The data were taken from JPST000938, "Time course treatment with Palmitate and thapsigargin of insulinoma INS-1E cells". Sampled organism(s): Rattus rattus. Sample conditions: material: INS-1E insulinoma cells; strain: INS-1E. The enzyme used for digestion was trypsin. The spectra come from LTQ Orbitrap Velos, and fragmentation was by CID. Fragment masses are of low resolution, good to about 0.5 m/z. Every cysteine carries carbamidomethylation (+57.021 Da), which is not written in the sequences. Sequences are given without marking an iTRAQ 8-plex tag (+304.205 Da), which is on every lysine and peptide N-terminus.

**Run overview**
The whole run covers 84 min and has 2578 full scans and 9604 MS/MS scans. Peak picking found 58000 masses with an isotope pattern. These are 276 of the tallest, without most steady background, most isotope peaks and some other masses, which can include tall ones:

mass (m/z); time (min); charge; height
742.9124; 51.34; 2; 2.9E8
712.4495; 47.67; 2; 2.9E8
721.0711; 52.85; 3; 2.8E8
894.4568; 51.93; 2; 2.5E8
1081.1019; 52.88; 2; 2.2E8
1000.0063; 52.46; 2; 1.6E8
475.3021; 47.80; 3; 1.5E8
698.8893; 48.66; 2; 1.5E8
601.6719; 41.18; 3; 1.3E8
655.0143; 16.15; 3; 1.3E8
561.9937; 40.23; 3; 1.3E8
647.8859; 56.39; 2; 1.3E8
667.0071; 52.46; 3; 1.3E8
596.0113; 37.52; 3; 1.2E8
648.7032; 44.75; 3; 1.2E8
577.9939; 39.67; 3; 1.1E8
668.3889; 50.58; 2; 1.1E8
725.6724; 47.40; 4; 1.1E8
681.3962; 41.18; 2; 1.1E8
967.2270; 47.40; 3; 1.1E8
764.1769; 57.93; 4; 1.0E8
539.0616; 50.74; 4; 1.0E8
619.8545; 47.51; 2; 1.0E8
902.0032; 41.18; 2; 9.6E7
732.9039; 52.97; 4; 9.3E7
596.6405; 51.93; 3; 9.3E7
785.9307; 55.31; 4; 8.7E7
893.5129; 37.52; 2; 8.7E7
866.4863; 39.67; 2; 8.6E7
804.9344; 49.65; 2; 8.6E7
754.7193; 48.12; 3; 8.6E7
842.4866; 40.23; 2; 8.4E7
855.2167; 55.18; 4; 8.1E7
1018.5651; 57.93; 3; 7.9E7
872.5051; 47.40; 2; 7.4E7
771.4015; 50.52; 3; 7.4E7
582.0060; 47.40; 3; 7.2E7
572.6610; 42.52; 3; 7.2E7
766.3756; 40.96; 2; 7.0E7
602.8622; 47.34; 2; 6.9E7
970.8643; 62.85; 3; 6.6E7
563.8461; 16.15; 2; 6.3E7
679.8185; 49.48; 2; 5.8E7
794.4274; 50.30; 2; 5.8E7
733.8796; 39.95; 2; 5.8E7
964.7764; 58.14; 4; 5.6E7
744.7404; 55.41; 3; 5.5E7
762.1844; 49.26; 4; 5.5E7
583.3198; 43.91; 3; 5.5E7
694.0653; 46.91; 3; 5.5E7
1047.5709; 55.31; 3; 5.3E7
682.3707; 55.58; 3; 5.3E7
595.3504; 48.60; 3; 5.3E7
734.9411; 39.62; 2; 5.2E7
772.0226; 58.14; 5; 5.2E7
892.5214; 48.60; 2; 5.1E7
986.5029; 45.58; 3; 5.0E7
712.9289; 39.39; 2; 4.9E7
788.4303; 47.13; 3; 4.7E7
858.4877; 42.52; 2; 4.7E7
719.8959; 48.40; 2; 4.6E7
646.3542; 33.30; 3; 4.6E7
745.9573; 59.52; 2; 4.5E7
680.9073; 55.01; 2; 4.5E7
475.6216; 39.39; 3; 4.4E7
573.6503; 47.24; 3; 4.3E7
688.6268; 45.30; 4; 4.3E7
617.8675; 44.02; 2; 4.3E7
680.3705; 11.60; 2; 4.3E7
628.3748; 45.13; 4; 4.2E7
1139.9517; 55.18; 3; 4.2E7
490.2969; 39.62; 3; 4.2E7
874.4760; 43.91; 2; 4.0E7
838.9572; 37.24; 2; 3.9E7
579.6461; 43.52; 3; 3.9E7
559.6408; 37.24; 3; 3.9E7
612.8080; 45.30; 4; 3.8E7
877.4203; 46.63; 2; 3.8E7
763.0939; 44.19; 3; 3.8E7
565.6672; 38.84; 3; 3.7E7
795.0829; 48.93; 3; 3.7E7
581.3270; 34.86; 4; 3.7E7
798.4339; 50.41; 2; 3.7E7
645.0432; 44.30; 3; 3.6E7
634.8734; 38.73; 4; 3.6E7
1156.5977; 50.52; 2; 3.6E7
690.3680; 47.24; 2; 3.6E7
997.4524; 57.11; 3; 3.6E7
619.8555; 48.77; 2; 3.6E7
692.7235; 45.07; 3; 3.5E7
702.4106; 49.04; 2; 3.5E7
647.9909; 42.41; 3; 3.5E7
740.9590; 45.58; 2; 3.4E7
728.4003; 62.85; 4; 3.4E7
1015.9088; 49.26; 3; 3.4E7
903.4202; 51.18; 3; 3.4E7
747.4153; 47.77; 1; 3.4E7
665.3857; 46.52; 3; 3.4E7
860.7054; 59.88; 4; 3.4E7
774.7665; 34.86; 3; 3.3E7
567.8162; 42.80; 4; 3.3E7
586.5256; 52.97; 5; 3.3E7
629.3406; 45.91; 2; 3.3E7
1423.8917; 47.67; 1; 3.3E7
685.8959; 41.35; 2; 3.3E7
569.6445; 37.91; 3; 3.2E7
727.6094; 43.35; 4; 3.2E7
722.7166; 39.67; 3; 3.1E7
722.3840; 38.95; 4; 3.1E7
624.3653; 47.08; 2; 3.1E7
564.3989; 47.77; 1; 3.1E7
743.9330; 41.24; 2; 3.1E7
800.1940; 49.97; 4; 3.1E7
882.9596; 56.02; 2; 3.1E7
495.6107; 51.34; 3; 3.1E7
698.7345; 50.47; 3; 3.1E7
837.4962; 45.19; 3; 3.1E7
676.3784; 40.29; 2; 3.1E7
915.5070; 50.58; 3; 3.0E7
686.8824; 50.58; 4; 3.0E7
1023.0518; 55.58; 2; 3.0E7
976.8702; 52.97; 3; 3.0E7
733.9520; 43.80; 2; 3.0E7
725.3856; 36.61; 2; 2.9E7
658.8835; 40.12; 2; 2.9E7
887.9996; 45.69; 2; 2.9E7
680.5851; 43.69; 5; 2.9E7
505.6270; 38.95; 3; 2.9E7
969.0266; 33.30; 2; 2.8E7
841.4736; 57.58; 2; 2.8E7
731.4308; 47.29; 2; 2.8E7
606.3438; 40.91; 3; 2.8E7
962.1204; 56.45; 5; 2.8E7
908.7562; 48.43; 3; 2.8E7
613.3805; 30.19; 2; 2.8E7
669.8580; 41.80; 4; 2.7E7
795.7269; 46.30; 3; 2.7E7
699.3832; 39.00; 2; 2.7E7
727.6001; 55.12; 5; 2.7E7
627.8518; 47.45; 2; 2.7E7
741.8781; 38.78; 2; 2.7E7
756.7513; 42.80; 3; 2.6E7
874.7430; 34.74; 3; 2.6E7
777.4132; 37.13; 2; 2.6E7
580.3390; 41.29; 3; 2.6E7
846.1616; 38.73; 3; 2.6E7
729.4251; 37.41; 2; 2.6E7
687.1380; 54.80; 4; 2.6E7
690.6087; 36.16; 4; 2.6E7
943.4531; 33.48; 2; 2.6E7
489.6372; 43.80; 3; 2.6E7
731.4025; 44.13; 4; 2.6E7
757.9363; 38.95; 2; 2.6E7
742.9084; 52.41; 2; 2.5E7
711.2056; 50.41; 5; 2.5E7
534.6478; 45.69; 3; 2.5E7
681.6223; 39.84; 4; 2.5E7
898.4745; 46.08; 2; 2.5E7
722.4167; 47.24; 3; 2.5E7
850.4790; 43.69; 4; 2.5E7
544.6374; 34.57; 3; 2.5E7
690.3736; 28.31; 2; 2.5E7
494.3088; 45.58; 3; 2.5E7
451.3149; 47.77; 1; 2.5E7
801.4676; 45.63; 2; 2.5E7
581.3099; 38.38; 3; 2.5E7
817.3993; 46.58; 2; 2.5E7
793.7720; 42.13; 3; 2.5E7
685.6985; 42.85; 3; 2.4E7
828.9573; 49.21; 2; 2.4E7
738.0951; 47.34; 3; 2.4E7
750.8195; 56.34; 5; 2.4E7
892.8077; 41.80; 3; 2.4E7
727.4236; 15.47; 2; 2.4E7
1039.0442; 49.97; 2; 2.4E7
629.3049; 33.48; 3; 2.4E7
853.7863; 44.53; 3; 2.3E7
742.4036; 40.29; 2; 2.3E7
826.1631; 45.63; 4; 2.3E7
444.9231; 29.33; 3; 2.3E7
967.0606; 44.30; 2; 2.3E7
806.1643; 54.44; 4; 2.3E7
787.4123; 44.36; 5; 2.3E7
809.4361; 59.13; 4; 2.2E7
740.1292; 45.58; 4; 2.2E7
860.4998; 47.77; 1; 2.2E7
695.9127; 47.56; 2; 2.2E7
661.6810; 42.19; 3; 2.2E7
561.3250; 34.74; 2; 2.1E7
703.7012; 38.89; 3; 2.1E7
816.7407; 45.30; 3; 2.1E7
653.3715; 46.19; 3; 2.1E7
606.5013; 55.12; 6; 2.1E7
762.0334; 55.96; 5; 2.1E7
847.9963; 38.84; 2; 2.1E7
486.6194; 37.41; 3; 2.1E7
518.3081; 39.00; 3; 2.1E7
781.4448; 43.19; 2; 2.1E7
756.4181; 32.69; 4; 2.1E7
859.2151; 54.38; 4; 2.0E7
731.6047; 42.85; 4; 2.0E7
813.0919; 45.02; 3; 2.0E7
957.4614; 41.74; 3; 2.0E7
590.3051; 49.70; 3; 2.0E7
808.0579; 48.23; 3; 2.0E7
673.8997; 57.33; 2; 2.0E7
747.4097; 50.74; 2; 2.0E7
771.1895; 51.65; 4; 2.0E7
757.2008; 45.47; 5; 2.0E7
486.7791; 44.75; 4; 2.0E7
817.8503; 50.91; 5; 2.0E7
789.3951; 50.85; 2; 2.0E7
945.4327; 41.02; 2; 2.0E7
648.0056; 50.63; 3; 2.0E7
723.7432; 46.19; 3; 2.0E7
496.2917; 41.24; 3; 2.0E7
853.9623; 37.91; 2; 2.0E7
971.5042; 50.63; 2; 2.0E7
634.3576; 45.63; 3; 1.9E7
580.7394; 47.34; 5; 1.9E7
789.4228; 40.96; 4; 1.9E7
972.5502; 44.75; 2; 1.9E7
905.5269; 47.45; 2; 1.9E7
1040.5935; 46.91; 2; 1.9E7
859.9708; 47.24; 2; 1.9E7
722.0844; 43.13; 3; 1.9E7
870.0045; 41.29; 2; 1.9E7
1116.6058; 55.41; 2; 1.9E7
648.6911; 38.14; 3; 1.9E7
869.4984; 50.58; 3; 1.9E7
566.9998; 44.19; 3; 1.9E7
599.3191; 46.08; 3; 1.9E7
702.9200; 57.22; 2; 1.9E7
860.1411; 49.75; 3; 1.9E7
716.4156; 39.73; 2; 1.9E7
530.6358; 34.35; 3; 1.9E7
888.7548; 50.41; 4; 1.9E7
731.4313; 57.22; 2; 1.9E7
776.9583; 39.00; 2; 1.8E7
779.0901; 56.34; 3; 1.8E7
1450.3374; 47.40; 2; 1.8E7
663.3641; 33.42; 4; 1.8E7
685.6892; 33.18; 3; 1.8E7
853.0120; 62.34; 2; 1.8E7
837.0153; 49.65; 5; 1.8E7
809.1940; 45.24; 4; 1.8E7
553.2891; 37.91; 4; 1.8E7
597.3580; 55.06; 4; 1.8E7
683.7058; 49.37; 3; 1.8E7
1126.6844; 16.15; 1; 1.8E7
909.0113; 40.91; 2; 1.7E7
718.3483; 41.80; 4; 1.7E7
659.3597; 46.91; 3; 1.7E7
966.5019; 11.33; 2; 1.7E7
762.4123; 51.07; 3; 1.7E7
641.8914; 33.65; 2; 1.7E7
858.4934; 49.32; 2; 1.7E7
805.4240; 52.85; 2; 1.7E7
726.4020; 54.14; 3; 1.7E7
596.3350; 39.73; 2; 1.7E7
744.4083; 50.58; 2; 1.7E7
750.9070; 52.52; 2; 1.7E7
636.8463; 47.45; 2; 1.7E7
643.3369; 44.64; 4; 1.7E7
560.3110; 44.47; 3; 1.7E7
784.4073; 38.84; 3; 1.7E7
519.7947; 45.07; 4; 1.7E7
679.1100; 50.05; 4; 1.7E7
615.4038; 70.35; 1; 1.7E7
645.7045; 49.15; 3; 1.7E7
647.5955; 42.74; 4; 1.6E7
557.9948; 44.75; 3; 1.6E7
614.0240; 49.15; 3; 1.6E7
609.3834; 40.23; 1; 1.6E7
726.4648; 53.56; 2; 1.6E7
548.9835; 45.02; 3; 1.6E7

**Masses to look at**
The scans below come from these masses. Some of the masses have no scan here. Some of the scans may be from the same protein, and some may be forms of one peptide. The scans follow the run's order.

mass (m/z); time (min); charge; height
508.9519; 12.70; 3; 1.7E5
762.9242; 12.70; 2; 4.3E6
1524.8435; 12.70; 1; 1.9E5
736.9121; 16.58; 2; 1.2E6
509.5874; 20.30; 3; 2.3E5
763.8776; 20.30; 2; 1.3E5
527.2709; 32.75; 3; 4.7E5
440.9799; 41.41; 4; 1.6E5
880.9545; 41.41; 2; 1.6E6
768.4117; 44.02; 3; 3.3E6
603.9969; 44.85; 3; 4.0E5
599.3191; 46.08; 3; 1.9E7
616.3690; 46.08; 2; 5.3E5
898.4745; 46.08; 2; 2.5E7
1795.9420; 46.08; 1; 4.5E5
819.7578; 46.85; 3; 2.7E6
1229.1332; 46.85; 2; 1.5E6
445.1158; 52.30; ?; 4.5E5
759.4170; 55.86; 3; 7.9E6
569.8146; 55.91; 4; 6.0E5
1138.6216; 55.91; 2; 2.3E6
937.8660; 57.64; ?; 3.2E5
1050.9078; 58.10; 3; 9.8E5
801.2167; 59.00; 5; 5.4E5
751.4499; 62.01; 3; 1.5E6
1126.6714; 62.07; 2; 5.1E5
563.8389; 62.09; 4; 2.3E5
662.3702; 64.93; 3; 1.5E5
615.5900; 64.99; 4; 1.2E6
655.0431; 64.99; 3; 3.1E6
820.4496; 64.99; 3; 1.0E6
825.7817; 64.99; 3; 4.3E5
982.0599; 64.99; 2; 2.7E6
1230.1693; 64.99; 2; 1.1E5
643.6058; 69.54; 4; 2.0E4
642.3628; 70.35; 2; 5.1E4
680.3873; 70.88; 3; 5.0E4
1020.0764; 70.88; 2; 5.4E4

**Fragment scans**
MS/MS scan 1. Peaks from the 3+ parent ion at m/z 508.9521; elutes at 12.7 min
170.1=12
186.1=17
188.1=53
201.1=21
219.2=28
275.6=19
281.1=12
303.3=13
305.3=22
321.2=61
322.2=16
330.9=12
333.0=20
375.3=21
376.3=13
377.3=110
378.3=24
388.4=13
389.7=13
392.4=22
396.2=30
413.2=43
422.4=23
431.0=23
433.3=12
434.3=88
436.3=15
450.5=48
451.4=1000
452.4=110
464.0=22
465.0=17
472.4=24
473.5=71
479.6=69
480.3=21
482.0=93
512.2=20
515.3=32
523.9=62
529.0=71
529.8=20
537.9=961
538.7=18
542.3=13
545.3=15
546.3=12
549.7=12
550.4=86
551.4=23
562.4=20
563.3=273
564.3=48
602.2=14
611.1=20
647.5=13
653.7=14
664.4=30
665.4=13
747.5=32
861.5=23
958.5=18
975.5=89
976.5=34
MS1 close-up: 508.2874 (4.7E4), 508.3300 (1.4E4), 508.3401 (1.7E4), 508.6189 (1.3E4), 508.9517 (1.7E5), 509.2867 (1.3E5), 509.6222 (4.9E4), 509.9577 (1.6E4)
Marked peaks:
m/z 451.4: y_1 +K
m/z 550.4: y_2 +V
m/z 664.4: y_3 +N
m/z 482.0: y_6^2 +PSN
m/z 563.3: b_2 +EE
m/z 747.5: b_4 +PS
m/z 861.5: b_5 +N
m/z 975.5: b_6 +N
m/z 537.9: b_7^2 +V
m/z 422.4: b_5-18^2
m/z 434.3: b_1 or y_1-17
m/z 452.4: y_1+i
m/z 551.4: y_2+i
m/z 564.3: b_2+i
m/z 665.4: y_3+i
m/z 976.5: b_6+i
Candidate sequences: {"EEPSNNVK": "99%"}

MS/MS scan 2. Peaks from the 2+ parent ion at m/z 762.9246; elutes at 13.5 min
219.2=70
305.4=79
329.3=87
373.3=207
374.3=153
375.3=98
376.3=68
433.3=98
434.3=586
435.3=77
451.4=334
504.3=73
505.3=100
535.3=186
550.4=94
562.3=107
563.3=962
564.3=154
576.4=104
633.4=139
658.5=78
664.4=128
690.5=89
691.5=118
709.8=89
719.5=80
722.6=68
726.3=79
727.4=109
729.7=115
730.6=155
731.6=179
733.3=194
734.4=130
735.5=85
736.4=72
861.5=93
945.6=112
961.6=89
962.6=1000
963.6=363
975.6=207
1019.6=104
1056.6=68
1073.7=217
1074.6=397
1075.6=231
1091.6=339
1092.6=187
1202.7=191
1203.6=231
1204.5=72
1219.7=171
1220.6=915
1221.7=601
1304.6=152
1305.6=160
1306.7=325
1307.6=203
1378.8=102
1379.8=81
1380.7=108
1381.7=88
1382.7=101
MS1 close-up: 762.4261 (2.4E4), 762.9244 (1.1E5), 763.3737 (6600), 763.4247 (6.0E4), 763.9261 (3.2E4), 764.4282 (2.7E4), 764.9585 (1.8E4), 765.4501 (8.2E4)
Same neutral mass as scan 1, at another charge. The peaks in common include scan 1's b_2, b_5, b_6, y_1, y_2 and y_3.
Marked peaks:
m/z 451.4: y_1 +K
m/z 550.4: y_2 +V
m/z 664.4: y_3 +N
m/z 962.6: y_6 +PSN
m/z 1091.6: y_7 +E
m/z 434.3: b_1 +E
m/z 563.3: b_2 +E
m/z 861.5: b_5 +PSN
m/z 975.6: b_6 +N
m/z 1074.6: b_7 +V
m/z 945.6: y_6-17
m/z 1073.7: y_7-18
m/z 1056.6: b_7-18
m/z 535.3: a_2
m/z 433.3: y_5^2 or y_1-18
m/z 435.3: b_1+i
m/z 564.3: b_2+i
m/z 963.6: y_6+i
m/z 1075.6: b_7+i
m/z 1092.6: y_7+i
Candidate sequences: {"EEPSNNVK": "98%"}

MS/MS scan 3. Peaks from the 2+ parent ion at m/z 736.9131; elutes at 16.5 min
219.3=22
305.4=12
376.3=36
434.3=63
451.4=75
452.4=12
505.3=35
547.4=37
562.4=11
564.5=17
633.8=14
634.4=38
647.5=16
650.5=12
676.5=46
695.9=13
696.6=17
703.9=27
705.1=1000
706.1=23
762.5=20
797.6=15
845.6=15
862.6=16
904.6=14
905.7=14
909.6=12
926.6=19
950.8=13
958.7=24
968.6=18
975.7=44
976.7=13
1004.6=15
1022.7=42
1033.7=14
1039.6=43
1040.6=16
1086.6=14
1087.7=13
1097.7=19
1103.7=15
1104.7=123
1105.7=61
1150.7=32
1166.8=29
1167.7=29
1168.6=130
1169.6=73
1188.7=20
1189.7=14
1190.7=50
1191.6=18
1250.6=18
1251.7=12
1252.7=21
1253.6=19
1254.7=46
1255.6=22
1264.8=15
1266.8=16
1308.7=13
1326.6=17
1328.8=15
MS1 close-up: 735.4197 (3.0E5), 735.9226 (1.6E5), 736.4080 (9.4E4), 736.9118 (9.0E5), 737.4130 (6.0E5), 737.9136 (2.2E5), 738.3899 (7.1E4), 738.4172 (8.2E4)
Marked peaks:
m/z 451.4: y_1 +K
m/z 376.3: b_1 +A
m/z 505.3: b_2 +E
m/z 634.4: b_3 +E
m/z 762.5: b_4 +Q
m/z 1022.7: b_6 +M[Oxidation]L
m/z 434.3: y_1-17
m/z 547.4: y_2-17
m/z 452.4: y_1+i
Candidate sequences: {"AEEQM[Oxidation]LK": "80%"}

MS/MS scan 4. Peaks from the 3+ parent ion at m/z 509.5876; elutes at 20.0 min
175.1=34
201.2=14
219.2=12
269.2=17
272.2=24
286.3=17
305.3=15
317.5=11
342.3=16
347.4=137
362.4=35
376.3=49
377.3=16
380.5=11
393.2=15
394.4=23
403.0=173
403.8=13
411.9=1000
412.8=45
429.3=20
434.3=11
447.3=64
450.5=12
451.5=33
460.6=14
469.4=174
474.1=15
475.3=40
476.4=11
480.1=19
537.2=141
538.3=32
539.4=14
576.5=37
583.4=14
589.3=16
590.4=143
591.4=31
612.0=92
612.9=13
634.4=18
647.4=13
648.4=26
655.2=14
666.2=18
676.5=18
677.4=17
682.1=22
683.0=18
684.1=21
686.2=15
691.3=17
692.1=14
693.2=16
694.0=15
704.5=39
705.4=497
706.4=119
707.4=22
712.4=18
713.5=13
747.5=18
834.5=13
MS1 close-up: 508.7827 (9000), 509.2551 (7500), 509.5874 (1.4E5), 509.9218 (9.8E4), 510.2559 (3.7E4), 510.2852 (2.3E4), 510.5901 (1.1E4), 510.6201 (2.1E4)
Marked peaks:
m/z 175.1: y_1 +R
m/z 537.2: y_4 +GSW[Dioxidation]
m/z 347.4: y_5^2 +R
m/z 411.9: y_6^2 +E
m/z 469.4: y_7^2 +D
m/z 362.4: b_1 +G
m/z 475.3: b_2 +L
m/z 590.4: b_3 +D
m/z 705.4: b_4 +D
m/z 403.0: y_6-18^2
m/z 447.3: a_2
m/z 476.4: b_2+i
m/z 538.3: y_4+i
m/z 591.4: b_3+i
m/z 706.4: b_4+i
Candidate sequences: {"GLDDERGSW[Dioxidation]R": "90%"}

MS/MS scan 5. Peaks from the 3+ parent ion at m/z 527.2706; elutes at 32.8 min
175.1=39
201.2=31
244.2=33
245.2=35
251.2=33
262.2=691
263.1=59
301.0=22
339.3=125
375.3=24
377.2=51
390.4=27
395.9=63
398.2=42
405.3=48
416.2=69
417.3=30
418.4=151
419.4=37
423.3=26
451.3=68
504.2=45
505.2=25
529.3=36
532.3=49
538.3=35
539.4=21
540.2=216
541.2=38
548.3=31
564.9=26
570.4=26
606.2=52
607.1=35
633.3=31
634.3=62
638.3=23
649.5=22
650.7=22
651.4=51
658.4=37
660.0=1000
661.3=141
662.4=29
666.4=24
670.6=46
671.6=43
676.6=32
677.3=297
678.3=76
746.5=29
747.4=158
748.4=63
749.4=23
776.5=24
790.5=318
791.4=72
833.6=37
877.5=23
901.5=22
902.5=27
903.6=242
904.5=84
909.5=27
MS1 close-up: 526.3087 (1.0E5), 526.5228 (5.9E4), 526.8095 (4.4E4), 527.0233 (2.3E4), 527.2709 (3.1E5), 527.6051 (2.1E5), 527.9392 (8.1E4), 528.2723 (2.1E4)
Marked peaks:
m/z 175.1: y_1 +R
m/z 262.2: y_2 +S
m/z 377.2: y_3 +D
m/z 540.2: y_4 +Y
m/z 677.3: y_5 +H
m/z 339.3: y_5^2
m/z 418.4: b_1 +I
m/z 661.3: b_3 +NE
m/z 903.6: b_5 +EI
m/z 660.0: b_8^2 +HYD
m/z 244.2: y_2-18
m/z 245.2: y_2-17
m/z 390.4: a_1
m/z 790.5: y_6 or b_4
m/z 419.4: b_1+i
m/z 541.2: y_4+i
m/z 662.4: b_3+i
m/z 678.3: y_5+i
m/z 904.5: b_5+i
Candidate sequences: {"INEEIHYDSR": "99%"}

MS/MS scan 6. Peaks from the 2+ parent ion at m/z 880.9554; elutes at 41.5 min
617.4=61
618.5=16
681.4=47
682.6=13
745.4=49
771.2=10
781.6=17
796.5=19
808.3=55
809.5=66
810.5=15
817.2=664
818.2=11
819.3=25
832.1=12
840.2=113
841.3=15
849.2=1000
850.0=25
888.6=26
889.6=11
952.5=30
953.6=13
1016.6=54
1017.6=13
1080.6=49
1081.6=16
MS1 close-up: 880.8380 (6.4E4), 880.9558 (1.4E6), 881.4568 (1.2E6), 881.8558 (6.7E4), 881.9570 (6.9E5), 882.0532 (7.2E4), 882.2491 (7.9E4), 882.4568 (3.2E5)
Marked peaks:
m/z 681.4: y_5
m/z 952.5: y_7 +RD
m/z 809.5: b_4
m/z 1080.6: b_6 +RD
m/z 682.6: y_5+i
m/z 810.5: b_4+i
m/z 953.6: y_7+i
m/z 1081.6: b_6+i
Candidate sequences: {"M[Oxidation]LEDRDLFVM[Oxidation]R": "90%"}

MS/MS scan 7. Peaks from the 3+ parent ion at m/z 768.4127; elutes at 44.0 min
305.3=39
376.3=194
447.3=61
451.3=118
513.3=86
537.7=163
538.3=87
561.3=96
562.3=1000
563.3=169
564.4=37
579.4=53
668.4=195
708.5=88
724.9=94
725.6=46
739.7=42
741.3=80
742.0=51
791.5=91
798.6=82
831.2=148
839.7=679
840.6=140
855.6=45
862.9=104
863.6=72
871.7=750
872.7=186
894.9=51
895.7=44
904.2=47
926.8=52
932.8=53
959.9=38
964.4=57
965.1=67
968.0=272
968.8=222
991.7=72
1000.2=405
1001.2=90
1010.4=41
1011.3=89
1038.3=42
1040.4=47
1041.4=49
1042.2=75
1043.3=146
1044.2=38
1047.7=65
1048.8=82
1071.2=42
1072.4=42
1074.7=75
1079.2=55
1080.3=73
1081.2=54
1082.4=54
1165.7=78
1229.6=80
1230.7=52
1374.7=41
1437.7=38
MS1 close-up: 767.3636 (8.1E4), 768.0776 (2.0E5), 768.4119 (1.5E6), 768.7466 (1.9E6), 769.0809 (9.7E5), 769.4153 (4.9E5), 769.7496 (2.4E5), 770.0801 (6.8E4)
Marked peaks:
m/z 451.3: y_1 +K
m/z 579.4: y_2 +Q
m/z 708.5: y_3 +E
m/z 855.6: y_4 +M[Oxidation]
m/z 1229.6: y_7 +FNL
m/z 871.7: y_11^2
m/z 376.3: b_1 +A
m/z 447.3: b_2 +A
m/z 562.3: b_3 +D
m/z 1074.7: b_7
m/z 668.4: b_9^2 +FN
m/z 724.9: b_10^2 +L
m/z 798.6: b_11^2 +M[Oxidation]
m/z 561.3: y_2-18
m/z 537.7: b_7^2 or y_10-18^3
m/z 563.3: b_3+i
m/z 1230.7: y_7+i
Candidate sequences: {"AADLRQDFNLM[Oxidation]EQK": "99%"}

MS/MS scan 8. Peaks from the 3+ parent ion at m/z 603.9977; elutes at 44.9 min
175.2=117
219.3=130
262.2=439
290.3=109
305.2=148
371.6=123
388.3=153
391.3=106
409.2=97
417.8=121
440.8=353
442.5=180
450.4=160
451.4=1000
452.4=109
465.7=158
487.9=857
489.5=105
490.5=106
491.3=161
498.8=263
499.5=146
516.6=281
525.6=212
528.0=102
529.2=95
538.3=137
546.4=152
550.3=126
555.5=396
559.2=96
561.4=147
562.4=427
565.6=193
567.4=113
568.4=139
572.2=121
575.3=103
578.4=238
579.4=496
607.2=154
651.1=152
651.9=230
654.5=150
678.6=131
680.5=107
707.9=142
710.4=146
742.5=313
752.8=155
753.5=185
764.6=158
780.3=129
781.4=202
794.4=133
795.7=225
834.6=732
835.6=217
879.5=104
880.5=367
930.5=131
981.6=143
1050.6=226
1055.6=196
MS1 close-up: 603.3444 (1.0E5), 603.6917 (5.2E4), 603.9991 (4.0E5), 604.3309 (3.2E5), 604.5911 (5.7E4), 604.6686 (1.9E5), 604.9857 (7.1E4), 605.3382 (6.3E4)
Marked peaks:
m/z 451.4: y_1 +K
m/z 579.4: y_2 +Q
m/z 290.3: y_2^2
m/z 742.5: y_3 +Y
m/z 930.5: y_5 +TS
m/z 710.4: b_3 +FEE
m/z 781.4: b_4 +A
m/z 880.5: b_5 +V
m/z 440.8: b_5^2
m/z 981.6: b_6 +T
m/z 491.3: b_6^2
m/z 561.4: y_2-18
m/z 562.4: y_2-17
m/z 452.4: y_1+i
Candidate sequences: {"FEEAVTSYQK": "99%"}

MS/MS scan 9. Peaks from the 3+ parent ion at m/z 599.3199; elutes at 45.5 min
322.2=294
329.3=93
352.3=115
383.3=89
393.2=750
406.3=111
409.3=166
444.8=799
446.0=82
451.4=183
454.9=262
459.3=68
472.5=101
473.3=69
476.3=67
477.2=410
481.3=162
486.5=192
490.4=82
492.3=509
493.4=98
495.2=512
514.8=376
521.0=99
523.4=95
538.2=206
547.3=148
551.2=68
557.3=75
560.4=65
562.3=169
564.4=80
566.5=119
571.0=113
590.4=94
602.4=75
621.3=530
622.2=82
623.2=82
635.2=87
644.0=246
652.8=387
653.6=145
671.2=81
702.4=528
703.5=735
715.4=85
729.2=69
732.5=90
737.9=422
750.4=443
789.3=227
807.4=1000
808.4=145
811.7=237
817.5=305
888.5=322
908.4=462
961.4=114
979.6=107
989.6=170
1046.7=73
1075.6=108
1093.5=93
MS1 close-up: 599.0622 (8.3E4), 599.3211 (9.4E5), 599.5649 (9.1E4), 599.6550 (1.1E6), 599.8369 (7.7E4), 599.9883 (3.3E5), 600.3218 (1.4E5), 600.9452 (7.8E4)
Marked peaks:
m/z 322.2: y_2 +M[Oxidation]R
m/z 393.2: y_3 +A
m/z 492.3: y_4 +V
m/z 621.3: y_5 +E
m/z 750.4: y_6 +E
m/z 807.4: y_7 +G
m/z 908.4: y_8 +T
m/z 454.9: y_8^2
m/z 979.6: y_9 +A
m/z 490.4: y_9^2
m/z 1093.5: y_10 +N
m/z 547.3: y_10^2
m/z 406.3: b_1 +T
m/z 477.2: b_2 +A
m/z 590.4: b_3 +L
m/z 703.5: b_4 +I
m/z 817.5: b_5 +N
m/z 888.5: b_6 +A
m/z 989.6: b_7 +T
m/z 495.2: b_7^2
m/z 1046.7: b_8 +G
m/z 652.8: b_10^2 +EE
m/z 702.4: b_11^2 +V
m/z 737.9: b_12^2 +A
m/z 811.7: b_13^2 +M[Oxidation]
m/z 961.4: y_9-18
m/z 459.3: b_2-18
m/z 486.5: b_7-18^2
m/z 514.8: b_8-18^2
m/z 644.0: b_10-18^2
m/z 729.2: b_12-18^2
m/z 493.4: y_4+i
m/z 622.2: y_5+i
m/z 808.4: y_7+i
Candidate sequences: {"TALINATGEEVAM[Oxidation]R": "99%"}

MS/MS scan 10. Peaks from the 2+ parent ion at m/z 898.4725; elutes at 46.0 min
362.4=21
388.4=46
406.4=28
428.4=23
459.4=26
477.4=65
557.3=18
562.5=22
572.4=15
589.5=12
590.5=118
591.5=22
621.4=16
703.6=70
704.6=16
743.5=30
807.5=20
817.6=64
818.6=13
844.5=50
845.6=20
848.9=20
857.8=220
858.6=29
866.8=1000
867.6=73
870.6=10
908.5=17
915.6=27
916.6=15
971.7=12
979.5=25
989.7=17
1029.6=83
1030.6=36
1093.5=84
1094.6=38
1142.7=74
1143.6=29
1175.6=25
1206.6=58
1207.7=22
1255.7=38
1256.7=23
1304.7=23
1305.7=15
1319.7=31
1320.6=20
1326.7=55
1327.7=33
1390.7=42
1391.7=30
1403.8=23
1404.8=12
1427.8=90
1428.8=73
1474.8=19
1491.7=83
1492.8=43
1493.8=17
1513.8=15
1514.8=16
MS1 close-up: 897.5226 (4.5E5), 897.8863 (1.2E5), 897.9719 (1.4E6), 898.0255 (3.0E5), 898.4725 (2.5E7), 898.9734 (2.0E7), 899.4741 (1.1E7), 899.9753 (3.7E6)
Same neutral mass as scan 9, in a different charge state. The peaks in common include scan 9's b_1, b_2, b_3, b_4, b_5, y_9 and y_10.
Marked peaks:
m/z 979.5: y_9
m/z 1093.5: y_10 +N
m/z 1206.6: y_11 +I
m/z 1319.7: y_12 +L
m/z 1390.7: y_13 +A
m/z 406.4: b_1 +T
m/z 477.4: b_2 +A
m/z 590.5: b_3 +L
m/z 703.6: b_4 +I
m/z 817.6: b_5 +N
m/z 1175.6: b_9
m/z 1304.7: b_10 +E
m/z 1403.8: b_11 +V
m/z 1474.8: b_12 +A
m/z 459.4: b_2-18
m/z 572.4: b_3-18
m/z 870.6: b_6-18
m/z 1029.6: b_8-17
m/z 562.5: a_3
m/z 591.5: b_3+i
m/z 704.6: b_4+i
m/z 818.6: b_5+i
m/z 1030.6: b_8-17+i
m/z 1094.6: y_10+i
m/z 1207.7: y_11+i
m/z 1305.7: b_10+i
m/z 1320.6: y_12+i
m/z 1391.7: y_13+i
m/z 1404.8: b_11+i
Candidate sequences: {"TALINATGEEVAM[Oxidation]R": "90%"}

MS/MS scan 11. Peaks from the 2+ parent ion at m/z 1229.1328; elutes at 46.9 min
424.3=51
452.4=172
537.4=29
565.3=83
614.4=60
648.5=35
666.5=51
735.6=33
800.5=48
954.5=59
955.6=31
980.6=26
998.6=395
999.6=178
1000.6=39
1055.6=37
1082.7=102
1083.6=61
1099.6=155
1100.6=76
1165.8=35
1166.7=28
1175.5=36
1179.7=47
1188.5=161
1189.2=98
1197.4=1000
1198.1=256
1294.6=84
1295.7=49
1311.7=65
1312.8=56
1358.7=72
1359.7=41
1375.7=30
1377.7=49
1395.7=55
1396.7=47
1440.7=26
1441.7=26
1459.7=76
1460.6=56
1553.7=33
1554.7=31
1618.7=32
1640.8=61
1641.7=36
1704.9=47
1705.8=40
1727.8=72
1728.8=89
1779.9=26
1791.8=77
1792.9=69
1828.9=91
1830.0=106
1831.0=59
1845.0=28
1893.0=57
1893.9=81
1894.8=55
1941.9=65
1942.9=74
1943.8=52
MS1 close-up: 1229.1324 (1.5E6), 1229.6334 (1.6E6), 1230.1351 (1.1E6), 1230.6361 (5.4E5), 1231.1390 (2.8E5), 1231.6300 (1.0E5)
Marked peaks:
m/z 614.4: y_5
m/z 800.5: y_7 +GE
m/z 998.6: y_9 +PT
m/z 1099.6: y_10 +T
m/z 1375.7: y_12 +M[Oxidation]E
m/z 1704.9: y_15 +SNQ
m/z 1791.8: y_16 +S
m/z 1893.0: y_17 +T
m/z 452.4: b_1 +F
m/z 565.3: b_2 +I
m/z 666.5: b_3 +T
m/z 954.5: b_6 +SSN
m/z 1082.7: b_7 +Q
m/z 1459.7: b_10 +M[Oxidation]ET
m/z 980.6: y_9-18
m/z 648.5: b_3-18
m/z 1441.7: b_10-18
m/z 1640.8: b_12-17
m/z 424.3: a_1
m/z 537.4: a_2
m/z 955.6: b_6+i
m/z 999.6: y_9+i
m/z 1083.6: b_7+i
m/z 1100.6: y_10+i
m/z 1460.6: b_10+i
m/z 1641.7: b_12-17+i
m/z 1705.8: y_15+i
m/z 1792.9: y_16+i
m/z 1893.9: y_17+i
Candidate sequences: {"FITSSNQM[Oxidation]ETPTGEQVVLR": "99%"}

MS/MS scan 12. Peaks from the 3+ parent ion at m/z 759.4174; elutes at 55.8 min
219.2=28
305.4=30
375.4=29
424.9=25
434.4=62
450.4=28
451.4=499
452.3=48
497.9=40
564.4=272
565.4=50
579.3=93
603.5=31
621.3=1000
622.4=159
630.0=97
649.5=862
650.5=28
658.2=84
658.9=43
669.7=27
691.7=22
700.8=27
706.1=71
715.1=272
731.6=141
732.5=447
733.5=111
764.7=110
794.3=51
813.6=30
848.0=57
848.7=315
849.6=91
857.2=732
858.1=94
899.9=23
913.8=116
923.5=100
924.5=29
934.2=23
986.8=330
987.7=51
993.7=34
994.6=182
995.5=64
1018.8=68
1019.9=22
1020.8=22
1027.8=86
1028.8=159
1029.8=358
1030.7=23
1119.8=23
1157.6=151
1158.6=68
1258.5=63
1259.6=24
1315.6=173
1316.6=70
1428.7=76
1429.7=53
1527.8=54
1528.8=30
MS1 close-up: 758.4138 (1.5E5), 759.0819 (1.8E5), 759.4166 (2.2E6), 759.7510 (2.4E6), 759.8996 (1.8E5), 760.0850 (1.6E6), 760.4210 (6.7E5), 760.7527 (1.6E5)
Marked peaks:
m/z 451.4: y_1 +K
m/z 564.4: y_2 +L
m/z 621.3: y_3 +G
m/z 375.4: y_4^2 +Q
m/z 848.7: y_5 +V
m/z 424.9: y_5^2
m/z 1018.8: y_7 +GI
m/z 1119.8: y_8 +T
m/z 794.3: b_4
m/z 923.5: b_5 +E
m/z 994.6: b_6 +A
m/z 1157.6: b_7 +Y
m/z 579.3: b_7^2
m/z 1258.5: b_8 +T
m/z 630.0: b_8^2
m/z 1315.6: b_9 +G
m/z 658.2: b_9^2
m/z 1428.7: b_10 +I
m/z 715.1: b_10^2
m/z 1527.8: b_11 +V
m/z 764.7: b_11^2
m/z 857.2: b_13^2 +QG
m/z 603.5: y_3-18
m/z 731.6: y_4-18
m/z 732.5: y_4-17
m/z 649.5: b_9-18^2
m/z 706.1: b_10-18^2
m/z 848.0: b_13-18^2
m/z 913.8: b_14^2 or y_14-17^2
m/z 452.3: y_1+i
m/z 565.4: y_2+i
m/z 622.4: y_3+i
m/z 733.5: y_4-17+i
m/z 849.6: y_5+i
m/z 924.5: b_5+i
m/z 995.5: b_6+i
m/z 1019.9: y_7+i
m/z 1158.6: b_7+i
m/z 1259.6: b_8+i
m/z 1316.6: b_9+i
m/z 1429.7: b_10+i
m/z 1528.8: b_11+i
Candidate sequences: {"ESCLEAYTGIVQGLK": "99%"}

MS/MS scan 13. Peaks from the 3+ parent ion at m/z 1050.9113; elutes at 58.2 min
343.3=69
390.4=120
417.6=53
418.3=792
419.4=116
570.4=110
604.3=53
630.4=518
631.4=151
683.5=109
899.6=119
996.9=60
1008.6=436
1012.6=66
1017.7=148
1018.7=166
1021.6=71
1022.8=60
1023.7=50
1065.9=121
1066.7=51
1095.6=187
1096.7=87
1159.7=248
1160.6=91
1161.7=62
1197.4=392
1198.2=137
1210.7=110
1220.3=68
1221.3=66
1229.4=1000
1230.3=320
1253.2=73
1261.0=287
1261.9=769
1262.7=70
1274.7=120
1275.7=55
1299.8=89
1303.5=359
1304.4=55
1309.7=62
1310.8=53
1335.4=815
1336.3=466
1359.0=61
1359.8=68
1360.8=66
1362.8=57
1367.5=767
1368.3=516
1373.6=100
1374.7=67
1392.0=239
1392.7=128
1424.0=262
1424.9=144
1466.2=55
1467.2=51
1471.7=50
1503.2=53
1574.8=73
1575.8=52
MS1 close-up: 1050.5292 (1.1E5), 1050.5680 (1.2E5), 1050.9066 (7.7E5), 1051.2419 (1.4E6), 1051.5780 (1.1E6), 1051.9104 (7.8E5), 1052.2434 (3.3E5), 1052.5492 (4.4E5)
Marked peaks: no assignments
Candidate sequences: no reliable match

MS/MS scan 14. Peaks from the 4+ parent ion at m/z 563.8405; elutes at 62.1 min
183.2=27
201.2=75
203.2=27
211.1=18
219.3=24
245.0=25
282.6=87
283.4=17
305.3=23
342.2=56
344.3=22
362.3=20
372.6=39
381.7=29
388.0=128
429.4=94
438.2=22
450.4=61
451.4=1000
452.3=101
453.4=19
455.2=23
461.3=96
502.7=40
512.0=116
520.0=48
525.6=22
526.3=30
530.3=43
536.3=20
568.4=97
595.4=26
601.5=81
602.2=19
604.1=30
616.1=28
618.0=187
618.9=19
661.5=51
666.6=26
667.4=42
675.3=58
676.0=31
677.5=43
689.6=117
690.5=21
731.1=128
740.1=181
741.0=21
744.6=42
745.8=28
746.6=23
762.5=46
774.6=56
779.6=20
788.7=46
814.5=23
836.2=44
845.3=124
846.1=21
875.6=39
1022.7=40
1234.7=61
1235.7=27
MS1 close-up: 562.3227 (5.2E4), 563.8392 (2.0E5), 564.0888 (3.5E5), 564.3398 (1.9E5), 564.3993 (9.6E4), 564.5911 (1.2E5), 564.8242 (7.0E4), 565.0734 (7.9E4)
Marked peaks:
m/z 451.4: y_1 +K
m/z 282.6: y_2^2 +L
m/z 677.5: y_3 +L
m/z 774.6: y_4 +P
m/z 388.0: y_4^2
m/z 616.1: y_8^2
m/z 689.6: y_9^2 +M[Oxidation]
m/z 362.3: b_1 +G
m/z 461.3: b_2 +V
m/z 661.5: b_4 +SL
m/z 762.5: b_5 +T
m/z 875.6: b_6 +L
m/z 1022.7: b_7 +M[Oxidation]
m/z 512.0: b_7^2
m/z 568.4: b_8^2 +L
m/z 1234.7: b_9 +V
m/z 618.0: b_9^2
m/z 740.1: b_11^2 +DE
m/z 845.3: b_13^2 +PL
m/z 744.6: b_5-18
m/z 731.1: b_11-18^2
m/z 452.3: y_1+i
m/z 1235.7: b_9+i
Candidate sequences: {"GVSLTLM[Oxidation]LVDEPLLK": "99%"}

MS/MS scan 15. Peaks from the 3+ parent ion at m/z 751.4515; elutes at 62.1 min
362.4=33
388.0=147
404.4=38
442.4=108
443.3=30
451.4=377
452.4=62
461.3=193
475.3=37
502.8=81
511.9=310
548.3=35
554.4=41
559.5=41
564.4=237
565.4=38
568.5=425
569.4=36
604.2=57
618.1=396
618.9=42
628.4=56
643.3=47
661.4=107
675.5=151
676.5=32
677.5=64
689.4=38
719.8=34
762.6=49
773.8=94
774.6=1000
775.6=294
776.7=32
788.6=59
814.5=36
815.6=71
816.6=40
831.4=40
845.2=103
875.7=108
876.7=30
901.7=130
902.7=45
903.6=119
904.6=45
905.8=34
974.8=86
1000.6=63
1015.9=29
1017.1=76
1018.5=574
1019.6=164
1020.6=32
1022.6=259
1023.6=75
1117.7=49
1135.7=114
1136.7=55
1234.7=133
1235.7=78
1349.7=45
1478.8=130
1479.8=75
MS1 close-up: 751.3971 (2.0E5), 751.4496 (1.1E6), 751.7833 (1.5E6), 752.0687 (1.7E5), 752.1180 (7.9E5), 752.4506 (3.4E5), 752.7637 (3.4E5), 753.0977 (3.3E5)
Same neutral mass as scan 14, at another charge and at about the same time. Recurring here: scan 14's b_9, b_9^2, b_13^2, y_1, y_3, y_4, y_4^2 and y_9^2.
Marked peaks:
m/z 451.4: y_1 +K
m/z 564.4: y_2 +L
m/z 677.5: y_3 +L
m/z 774.6: y_4 +P
m/z 388.0: y_4^2
m/z 903.6: y_5 +E
m/z 1018.5: y_6 +D
m/z 689.4: y_9^2 +M[Oxidation]LV
m/z 362.4: b_1 +G
m/z 461.3: b_2 +V
m/z 548.3: b_3 +S
m/z 661.4: b_4 +L
m/z 762.6: b_5 +T
m/z 875.7: b_6 +L
m/z 1022.6: b_7 +M[Oxidation]
m/z 511.9: b_7^2
m/z 1135.7: b_8 +L
m/z 568.5: b_8^2
m/z 1234.7: b_9 +V
m/z 618.1: b_9^2
m/z 1349.7: b_10 +D
m/z 675.5: b_10^2
m/z 1478.8: b_11 +E
m/z 788.6: b_12^2 +P
m/z 845.2: b_13^2 +L
m/z 901.7: b_14^2 +L
m/z 1000.6: y_6-18
m/z 502.8: b_7-18^2
m/z 565.4: y_2+i
m/z 775.6: y_4+i
m/z 876.7: b_6+i
m/z 904.6: y_5+i
m/z 1019.6: y_6+i
m/z 1023.6: b_7+i
m/z 1136.7: b_8+i
m/z 1235.7: b_9+i
m/z 1479.8: b_11+i
Candidate sequences: {"GVSLTLM[Oxidation]LVDEPLLK": "99%"}

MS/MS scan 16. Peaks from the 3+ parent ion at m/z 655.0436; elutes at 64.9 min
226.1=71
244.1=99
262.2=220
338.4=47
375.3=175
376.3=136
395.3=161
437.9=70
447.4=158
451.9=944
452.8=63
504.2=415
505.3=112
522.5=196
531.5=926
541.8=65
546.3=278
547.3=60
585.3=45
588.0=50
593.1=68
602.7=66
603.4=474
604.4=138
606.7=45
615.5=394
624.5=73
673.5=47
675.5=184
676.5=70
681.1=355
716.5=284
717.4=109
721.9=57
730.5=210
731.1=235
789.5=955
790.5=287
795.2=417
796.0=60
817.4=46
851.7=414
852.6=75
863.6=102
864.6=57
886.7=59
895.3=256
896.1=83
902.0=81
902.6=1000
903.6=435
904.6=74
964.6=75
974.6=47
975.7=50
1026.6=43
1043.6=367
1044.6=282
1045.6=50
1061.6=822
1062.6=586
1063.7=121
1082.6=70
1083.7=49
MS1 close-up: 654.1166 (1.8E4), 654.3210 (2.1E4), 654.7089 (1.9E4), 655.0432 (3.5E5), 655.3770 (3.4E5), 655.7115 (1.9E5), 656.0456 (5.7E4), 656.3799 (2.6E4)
Marked peaks:
m/z 262.2: y_2 +SR
m/z 375.3: y_3 +L
m/z 504.2: y_4 +E
m/z 603.4: y_5 +V
m/z 716.5: y_6 +L
m/z 863.6: y_7 +F
m/z 964.6: y_8 +T
m/z 1061.6: y_9 +P
m/z 531.5: y_9^2
m/z 588.0: y_10^2 +L
m/z 447.4: b_2 +AA
m/z 546.3: b_3 +V
m/z 675.5: b_4 +E
m/z 789.5: b_5 +N
m/z 395.3: b_5^2
m/z 902.6: b_6 +L
m/z 451.9: b_6^2
m/z 624.5: b_9^2 +PTF
m/z 681.1: b_10^2 +L
m/z 730.5: b_11^2 +V
m/z 795.2: b_12^2 +E
m/z 851.7: b_13^2 +L
m/z 895.3: b_14^2 +S
m/z 585.3: y_5-18
m/z 522.5: y_9-18^2
m/z 1082.6: b_8-18
m/z 615.5: b_9-18^2
m/z 505.3: y_4+i
m/z 547.3: b_3+i
m/z 604.4: y_5+i
m/z 676.5: b_4+i
m/z 717.4: y_6+i
m/z 790.5: b_5+i
m/z 864.6: y_7+i
m/z 903.6: b_6+i
m/z 1062.6: y_9+i
Candidate sequences: {"AAVENLPTFLVELSR": "99%"}

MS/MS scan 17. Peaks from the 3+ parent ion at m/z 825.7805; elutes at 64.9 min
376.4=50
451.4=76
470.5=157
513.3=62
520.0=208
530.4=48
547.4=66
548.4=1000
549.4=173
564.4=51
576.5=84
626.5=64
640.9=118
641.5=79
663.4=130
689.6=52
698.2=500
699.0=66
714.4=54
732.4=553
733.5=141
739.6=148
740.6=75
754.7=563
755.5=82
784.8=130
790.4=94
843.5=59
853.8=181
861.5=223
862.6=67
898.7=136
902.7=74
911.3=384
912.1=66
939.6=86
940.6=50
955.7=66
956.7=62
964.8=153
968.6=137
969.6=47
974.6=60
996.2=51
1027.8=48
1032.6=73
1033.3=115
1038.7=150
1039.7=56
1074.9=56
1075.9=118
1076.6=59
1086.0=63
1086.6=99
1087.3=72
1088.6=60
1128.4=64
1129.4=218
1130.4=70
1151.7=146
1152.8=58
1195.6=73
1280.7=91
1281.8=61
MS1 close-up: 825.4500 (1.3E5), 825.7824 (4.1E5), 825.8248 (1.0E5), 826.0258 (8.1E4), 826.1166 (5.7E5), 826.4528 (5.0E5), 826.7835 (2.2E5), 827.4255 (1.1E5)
Marked peaks: no assignments
Candidate sequences: none found

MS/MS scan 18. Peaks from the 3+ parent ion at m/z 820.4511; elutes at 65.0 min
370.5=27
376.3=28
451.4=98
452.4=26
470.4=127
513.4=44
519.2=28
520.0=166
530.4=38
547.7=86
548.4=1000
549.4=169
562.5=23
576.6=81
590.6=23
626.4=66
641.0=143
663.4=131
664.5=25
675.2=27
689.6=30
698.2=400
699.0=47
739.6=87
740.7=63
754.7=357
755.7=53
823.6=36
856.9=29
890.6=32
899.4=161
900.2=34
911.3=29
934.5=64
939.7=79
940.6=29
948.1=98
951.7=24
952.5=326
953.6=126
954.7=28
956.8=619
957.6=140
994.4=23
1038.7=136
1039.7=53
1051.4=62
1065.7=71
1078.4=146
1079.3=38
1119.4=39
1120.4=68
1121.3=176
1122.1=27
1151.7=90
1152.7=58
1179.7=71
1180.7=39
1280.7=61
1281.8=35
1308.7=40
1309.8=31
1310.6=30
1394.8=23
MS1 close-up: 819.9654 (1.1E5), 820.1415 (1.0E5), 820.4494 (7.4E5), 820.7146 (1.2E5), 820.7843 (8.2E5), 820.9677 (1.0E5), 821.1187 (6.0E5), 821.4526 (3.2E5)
Marked peaks:
m/z 451.4: y_1 +K
m/z 548.4: y_2 +P
m/z 663.4: y_3 +D
m/z 823.6: y_4 +C
m/z 952.5: y_5 +E
m/z 1065.7: y_6 +L
m/z 1179.7: y_7 +N
m/z 1308.7: y_8 +E
m/z 376.3: b_1 +A
m/z 513.4: b_2 +H
m/z 626.4: b_3 +L
m/z 739.6: b_4 +L
m/z 370.5: b_4^2
m/z 939.7: b_6 +AE
m/z 470.4: b_6^2
m/z 1038.7: b_7 +V
m/z 520.0: b_7^2
m/z 1151.7: b_8 +I
m/z 576.6: b_8^2
m/z 1280.7: b_9 +E
m/z 641.0: b_9^2
m/z 1394.8: b_10 +N
m/z 698.2: b_10^2
m/z 754.7: b_11^2 +L
m/z 899.4: b_13^2 +EC
m/z 956.8: b_14^2 +D
m/z 934.5: y_5-18
m/z 452.4: y_1+i
m/z 549.4: y_2+i
m/z 664.5: y_3+i
m/z 940.6: b_6+i
m/z 953.6: y_5+i
m/z 1039.7: b_7+i
m/z 1152.7: b_8+i
m/z 1180.7: y_7+i
m/z 1281.8: b_9+i
m/z 1309.8: y_8+i
Candidate sequences: {"AHLLAEVIENLECDPK": "99%"}

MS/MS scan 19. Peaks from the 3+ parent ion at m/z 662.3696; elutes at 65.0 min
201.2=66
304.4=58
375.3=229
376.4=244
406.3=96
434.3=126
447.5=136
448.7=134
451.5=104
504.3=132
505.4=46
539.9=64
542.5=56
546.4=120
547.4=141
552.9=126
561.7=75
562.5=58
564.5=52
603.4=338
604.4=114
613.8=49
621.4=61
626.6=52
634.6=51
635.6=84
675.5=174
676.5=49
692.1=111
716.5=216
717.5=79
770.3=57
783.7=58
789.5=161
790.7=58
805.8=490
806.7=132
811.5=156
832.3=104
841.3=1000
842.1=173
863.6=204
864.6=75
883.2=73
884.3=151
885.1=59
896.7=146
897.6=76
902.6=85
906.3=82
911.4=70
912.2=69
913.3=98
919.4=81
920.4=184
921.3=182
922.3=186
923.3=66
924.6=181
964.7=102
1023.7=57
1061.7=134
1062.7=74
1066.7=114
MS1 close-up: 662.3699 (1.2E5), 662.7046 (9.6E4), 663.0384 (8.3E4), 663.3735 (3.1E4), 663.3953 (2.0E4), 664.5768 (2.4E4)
Compared with scan 16, the neutral mass is about 21.98 Da heavier. Shared peaks include scan 16's b_3, y_3, y_4, y_5, y_6, y_7, y_8 and y_9. Shifted by that mass, divided by the ion's charge: scan 16's b_5 to 811.5, b_6 to 924.6, b_9^2 to 635.6, b_10^2 to 692.1, b_14^2 to 906.3.
Marked peaks:
m/z 375.3: y_3 +LSR
m/z 504.3: y_4 +E
m/z 603.4: y_5 +V
m/z 716.5: y_6 +L
m/z 863.6: y_7 +F
m/z 964.7: y_8 +T
m/z 1061.7: y_9 +P
m/z 805.8: y_14^2
m/z 376.4: b_1 +A
m/z 447.5: b_2 +A
m/z 546.4: b_3 +V
m/z 811.5: b_5 +E[Cation:Na]N
m/z 924.6: b_6 +L
m/z 635.6: b_9^2 +PTF
m/z 692.1: b_10^2 +L
m/z 906.3: b_14^2
m/z 552.9: b_8-18^2
m/z 626.6: b_9-18^2
m/z 896.7: a_6
m/z 505.4: y_4+i
m/z 604.4: y_5+i
m/z 717.5: y_6+i
m/z 864.6: y_7+i
m/z 1062.7: y_9+i
Candidate sequences: {"AAVENLPTFLVELSR and a sodium ion in place of a proton (+21.982 Da), position not fixed by the fragments": "90%"}

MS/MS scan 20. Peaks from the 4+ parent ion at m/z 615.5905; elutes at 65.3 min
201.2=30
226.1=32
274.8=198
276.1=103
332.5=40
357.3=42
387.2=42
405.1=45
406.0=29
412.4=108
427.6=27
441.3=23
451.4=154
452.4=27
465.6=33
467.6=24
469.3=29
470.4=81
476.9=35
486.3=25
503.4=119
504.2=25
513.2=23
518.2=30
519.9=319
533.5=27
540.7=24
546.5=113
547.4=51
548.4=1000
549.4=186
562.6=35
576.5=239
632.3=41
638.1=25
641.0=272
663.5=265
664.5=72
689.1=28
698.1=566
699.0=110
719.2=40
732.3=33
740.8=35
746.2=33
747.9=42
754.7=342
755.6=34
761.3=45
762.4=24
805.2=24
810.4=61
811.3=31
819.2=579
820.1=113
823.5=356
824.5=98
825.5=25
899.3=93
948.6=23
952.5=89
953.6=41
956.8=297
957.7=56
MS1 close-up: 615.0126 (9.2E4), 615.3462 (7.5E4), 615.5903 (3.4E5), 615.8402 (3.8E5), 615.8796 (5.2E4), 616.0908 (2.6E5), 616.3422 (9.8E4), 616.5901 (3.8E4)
The same neutral mass as scan 18, in a different charge state and at about the same time. Shared peaks include scan 18's b_11^2, b_13^2, b_14^2, y_1, y_2, y_3, y_4 and y_5.
Marked peaks:
m/z 451.4: y_1 +K
m/z 548.4: y_2 +P
m/z 274.8: y_2^2
m/z 663.5: y_3 +D
m/z 823.5: y_4 +C
m/z 412.4: y_4^2
m/z 952.5: y_5 +E
m/z 470.4: b_6^2
m/z 519.9: b_7^2 +V
m/z 576.5: b_8^2 +I
m/z 641.0: b_9^2 +E
m/z 698.1: b_10^2 +N
m/z 754.7: b_11^2 +L
m/z 819.2: b_12^2 +E
m/z 899.3: b_13^2 +C
m/z 956.8: b_14^2 +D
m/z 452.4: y_1+i
m/z 549.4: y_2+i
m/z 664.5: y_3+i
m/z 824.5: y_4+i
m/z 953.6: y_5+i
Candidate sequences: {"AHLLAEVIENLECDPK": "99%"}

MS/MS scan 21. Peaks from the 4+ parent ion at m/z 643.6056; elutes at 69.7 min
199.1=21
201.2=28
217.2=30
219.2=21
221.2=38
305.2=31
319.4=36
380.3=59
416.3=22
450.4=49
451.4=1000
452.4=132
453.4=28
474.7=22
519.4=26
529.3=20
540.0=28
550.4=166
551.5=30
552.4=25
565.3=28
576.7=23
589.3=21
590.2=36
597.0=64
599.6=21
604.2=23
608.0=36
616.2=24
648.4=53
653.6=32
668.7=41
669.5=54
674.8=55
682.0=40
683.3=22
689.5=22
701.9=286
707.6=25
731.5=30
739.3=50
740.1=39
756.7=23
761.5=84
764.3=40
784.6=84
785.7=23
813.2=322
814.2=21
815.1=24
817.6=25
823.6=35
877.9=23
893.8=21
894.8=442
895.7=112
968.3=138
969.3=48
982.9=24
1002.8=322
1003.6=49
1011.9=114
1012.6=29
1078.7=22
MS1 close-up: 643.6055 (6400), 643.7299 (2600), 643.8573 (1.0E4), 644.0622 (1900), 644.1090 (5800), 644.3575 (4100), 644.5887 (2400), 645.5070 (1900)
Marked peaks:
m/z 451.4: y_1 +K
m/z 550.4: y_2 +V
m/z 784.6: y_4 +FS
m/z 519.4: b_2 +VD
m/z 648.4: b_3 +E
m/z 761.5: b_4 +I
m/z 682.0: b_9^2
m/z 813.2: b_11^2 +DF
m/z 894.8: b_12^2 +Y
m/z 968.3: b_13^2 +F
m/z 1011.9: b_14^2 +S
m/z 1002.8: b_14-18^2
m/z 452.4: y_1+i
m/z 551.5: y_2+i
m/z 785.7: y_4+i
Candidate sequences: {"VDEIFGQLRDFYFSVK": "99%"}

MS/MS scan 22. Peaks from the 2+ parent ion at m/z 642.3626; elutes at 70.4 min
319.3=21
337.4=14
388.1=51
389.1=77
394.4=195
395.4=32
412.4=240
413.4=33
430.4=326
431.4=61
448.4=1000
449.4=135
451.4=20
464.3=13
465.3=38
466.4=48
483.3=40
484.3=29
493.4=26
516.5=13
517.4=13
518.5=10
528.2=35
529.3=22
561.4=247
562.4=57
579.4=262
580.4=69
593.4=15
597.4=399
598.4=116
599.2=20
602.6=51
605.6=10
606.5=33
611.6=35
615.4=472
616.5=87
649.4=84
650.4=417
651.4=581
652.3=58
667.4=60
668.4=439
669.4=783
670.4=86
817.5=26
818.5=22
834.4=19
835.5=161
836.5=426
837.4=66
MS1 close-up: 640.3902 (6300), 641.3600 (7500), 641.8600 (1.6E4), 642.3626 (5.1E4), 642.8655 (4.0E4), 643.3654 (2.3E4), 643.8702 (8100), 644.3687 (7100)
Marked peaks: no assignments
Candidate sequences: none found

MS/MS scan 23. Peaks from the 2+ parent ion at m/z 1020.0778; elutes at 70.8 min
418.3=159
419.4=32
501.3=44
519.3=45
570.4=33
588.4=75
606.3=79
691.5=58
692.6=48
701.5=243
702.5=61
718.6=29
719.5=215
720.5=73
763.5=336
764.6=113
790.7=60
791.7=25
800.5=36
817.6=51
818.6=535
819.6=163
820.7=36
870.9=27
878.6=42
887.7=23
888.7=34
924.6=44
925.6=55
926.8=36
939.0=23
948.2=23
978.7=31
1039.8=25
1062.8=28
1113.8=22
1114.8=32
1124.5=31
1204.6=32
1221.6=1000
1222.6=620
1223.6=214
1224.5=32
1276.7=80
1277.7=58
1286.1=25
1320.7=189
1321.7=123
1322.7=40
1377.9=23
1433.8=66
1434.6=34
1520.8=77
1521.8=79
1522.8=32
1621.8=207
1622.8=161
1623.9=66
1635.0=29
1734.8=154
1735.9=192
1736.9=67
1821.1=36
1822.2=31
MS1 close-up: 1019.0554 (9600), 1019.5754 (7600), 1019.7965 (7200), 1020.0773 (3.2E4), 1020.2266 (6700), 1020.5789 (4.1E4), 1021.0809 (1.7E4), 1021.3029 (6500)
Marked peaks:
m/z 763.5: y_6
m/z 878.6: y_7 +D
m/z 1124.5: y_9 +FV
m/z 1221.6: y_10 +P
m/z 1320.7: y_11 +V
m/z 1433.8: y_12 +L
m/z 1520.8: y_13 +S
m/z 1621.8: y_14 +T
m/z 418.3: b_1 +L
m/z 519.3: b_2 +T
m/z 606.3: b_3 +S
m/z 719.5: b_4 +L
m/z 818.6: b_5 +V
m/z 1062.8: b_7 +PF
m/z 1276.7: b_9 +VD
m/z 1735.9: b_13
m/z 1204.6: y_10-17
m/z 501.3: b_2-18
m/z 588.4: b_3-18
m/z 701.5: b_4-18
m/z 800.5: b_5-18
m/z 691.5: a_4
m/z 790.7: a_5
m/z 887.7: a_6
m/z 419.4: b_1+i
m/z 702.5: b_4-18+i
m/z 720.5: b_4+i
m/z 764.6: y_6+i
m/z 819.6: b_5+i
m/z 1222.6: y_10+i
m/z 1277.7: b_9+i
m/z 1321.7: y_11+i
m/z 1434.6: y_12+i
m/z 1521.8: y_13+i
m/z 1622.8: y_14+i
m/z 1736.9: b_13+i
Candidate sequences: {"LTSLVPFVDAFQLER": "99%"}

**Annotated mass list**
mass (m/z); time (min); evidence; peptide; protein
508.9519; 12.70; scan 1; EEPSNNVK; Kpnb1
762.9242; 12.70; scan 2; EEPSNNVK; Kpnb1
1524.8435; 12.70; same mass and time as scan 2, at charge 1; EEPSNNVK; Kpnb1
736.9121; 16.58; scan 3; AEEQM[Oxidation]LK (uncertain); Eif3a, if the peptide is right
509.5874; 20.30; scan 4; GLDDERGSW[Dioxidation]R; Eif3a
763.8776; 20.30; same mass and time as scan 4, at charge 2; GLDDERGSW[Dioxidation]R; Eif3a
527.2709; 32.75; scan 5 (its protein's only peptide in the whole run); INEEIHYDSR; Bod1l1 (rests on one peptide)
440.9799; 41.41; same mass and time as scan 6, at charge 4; M[Oxidation]LEDRDLFVM[Oxidation]R; Eif3a
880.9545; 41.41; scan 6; M[Oxidation]LEDRDLFVM[Oxidation]R; Eif3a
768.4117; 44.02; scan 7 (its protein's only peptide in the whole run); AADLRQDFNLM[Oxidation]EQK; Add2 (rests on one peptide)
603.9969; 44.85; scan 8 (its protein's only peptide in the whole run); FEEAVTSYQK; Sgtb (rests on one peptide)
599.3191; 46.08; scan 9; TALINATGEEVAM[Oxidation]R; Lmna
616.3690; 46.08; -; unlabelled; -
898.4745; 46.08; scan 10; TALINATGEEVAM[Oxidation]R; Lmna
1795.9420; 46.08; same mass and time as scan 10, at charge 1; TALINATGEEVAM[Oxidation]R; Lmna
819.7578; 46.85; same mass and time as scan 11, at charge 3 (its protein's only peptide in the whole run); FITSSNQM[Oxidation]ETPTGEQVVLR; Foxred1 (rests on one peptide)
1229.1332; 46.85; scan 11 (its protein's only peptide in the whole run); FITSSNQM[Oxidation]ETPTGEQVVLR; Foxred1 (rests on one peptide)
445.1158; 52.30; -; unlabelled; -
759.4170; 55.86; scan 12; ESCLEAYTGIVQGLK; Kpnb1
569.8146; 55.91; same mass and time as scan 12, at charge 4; ESCLEAYTGIVQGLK; Kpnb1
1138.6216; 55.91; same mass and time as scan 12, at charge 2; ESCLEAYTGIVQGLK; Kpnb1
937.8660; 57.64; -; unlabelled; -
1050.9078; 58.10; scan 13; unlabelled; -
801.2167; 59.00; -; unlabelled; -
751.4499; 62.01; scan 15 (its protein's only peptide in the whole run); GVSLTLM[Oxidation]LVDEPLLK; Tkfc (rests on one peptide)
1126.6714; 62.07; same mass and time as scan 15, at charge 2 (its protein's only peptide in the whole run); GVSLTLM[Oxidation]LVDEPLLK; Tkfc (rests on one peptide)
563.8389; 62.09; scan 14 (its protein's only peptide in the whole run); GVSLTLM[Oxidation]LVDEPLLK; Tkfc (rests on one peptide)
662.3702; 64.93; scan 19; AAVENLPTFLVELSR plus a sodium ion in place of a proton (+21.982 Da), site not determined; Kpnb1
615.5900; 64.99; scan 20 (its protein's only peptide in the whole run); AHLLAEVIENLECDPK; Dcps (rests on one peptide)
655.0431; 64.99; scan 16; AAVENLPTFLVELSR; Kpnb1
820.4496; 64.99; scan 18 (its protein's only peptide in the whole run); AHLLAEVIENLECDPK; Dcps (rests on one peptide)
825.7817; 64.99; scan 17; unlabelled; -
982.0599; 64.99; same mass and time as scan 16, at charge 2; AAVENLPTFLVELSR; Kpnb1
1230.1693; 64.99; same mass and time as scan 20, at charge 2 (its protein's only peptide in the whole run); AHLLAEVIENLECDPK; Dcps (rests on one peptide)
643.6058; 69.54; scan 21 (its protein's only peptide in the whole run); VDEIFGQLRDFYFSVK; Gar1 (rests on one peptide)
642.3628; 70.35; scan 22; unlabelled; -
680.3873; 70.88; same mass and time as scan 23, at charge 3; LTSLVPFVDAFQLER; Eif3a
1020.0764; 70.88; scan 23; LTSLVPFVDAFQLER; Eif3a

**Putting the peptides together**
- Scans 1, 2, 12, 16 and 19: 3 peptides of Importin subunit beta-1 (Kpnb1, P52296, Rattus norvegicus). These scans cover residues 28-42, 183-190 and 762-776 of its 875 residues.
- Scans 4, 6 and 23: 3 peptides of Eukaryotic translation initiation factor 3 subunit A (Eif3a, Q1JU68, Rattus norvegicus). These scans cover residues 455-469, 753-763 and 1031-1040 of its 1354 residues. Scan 3 may belong here too.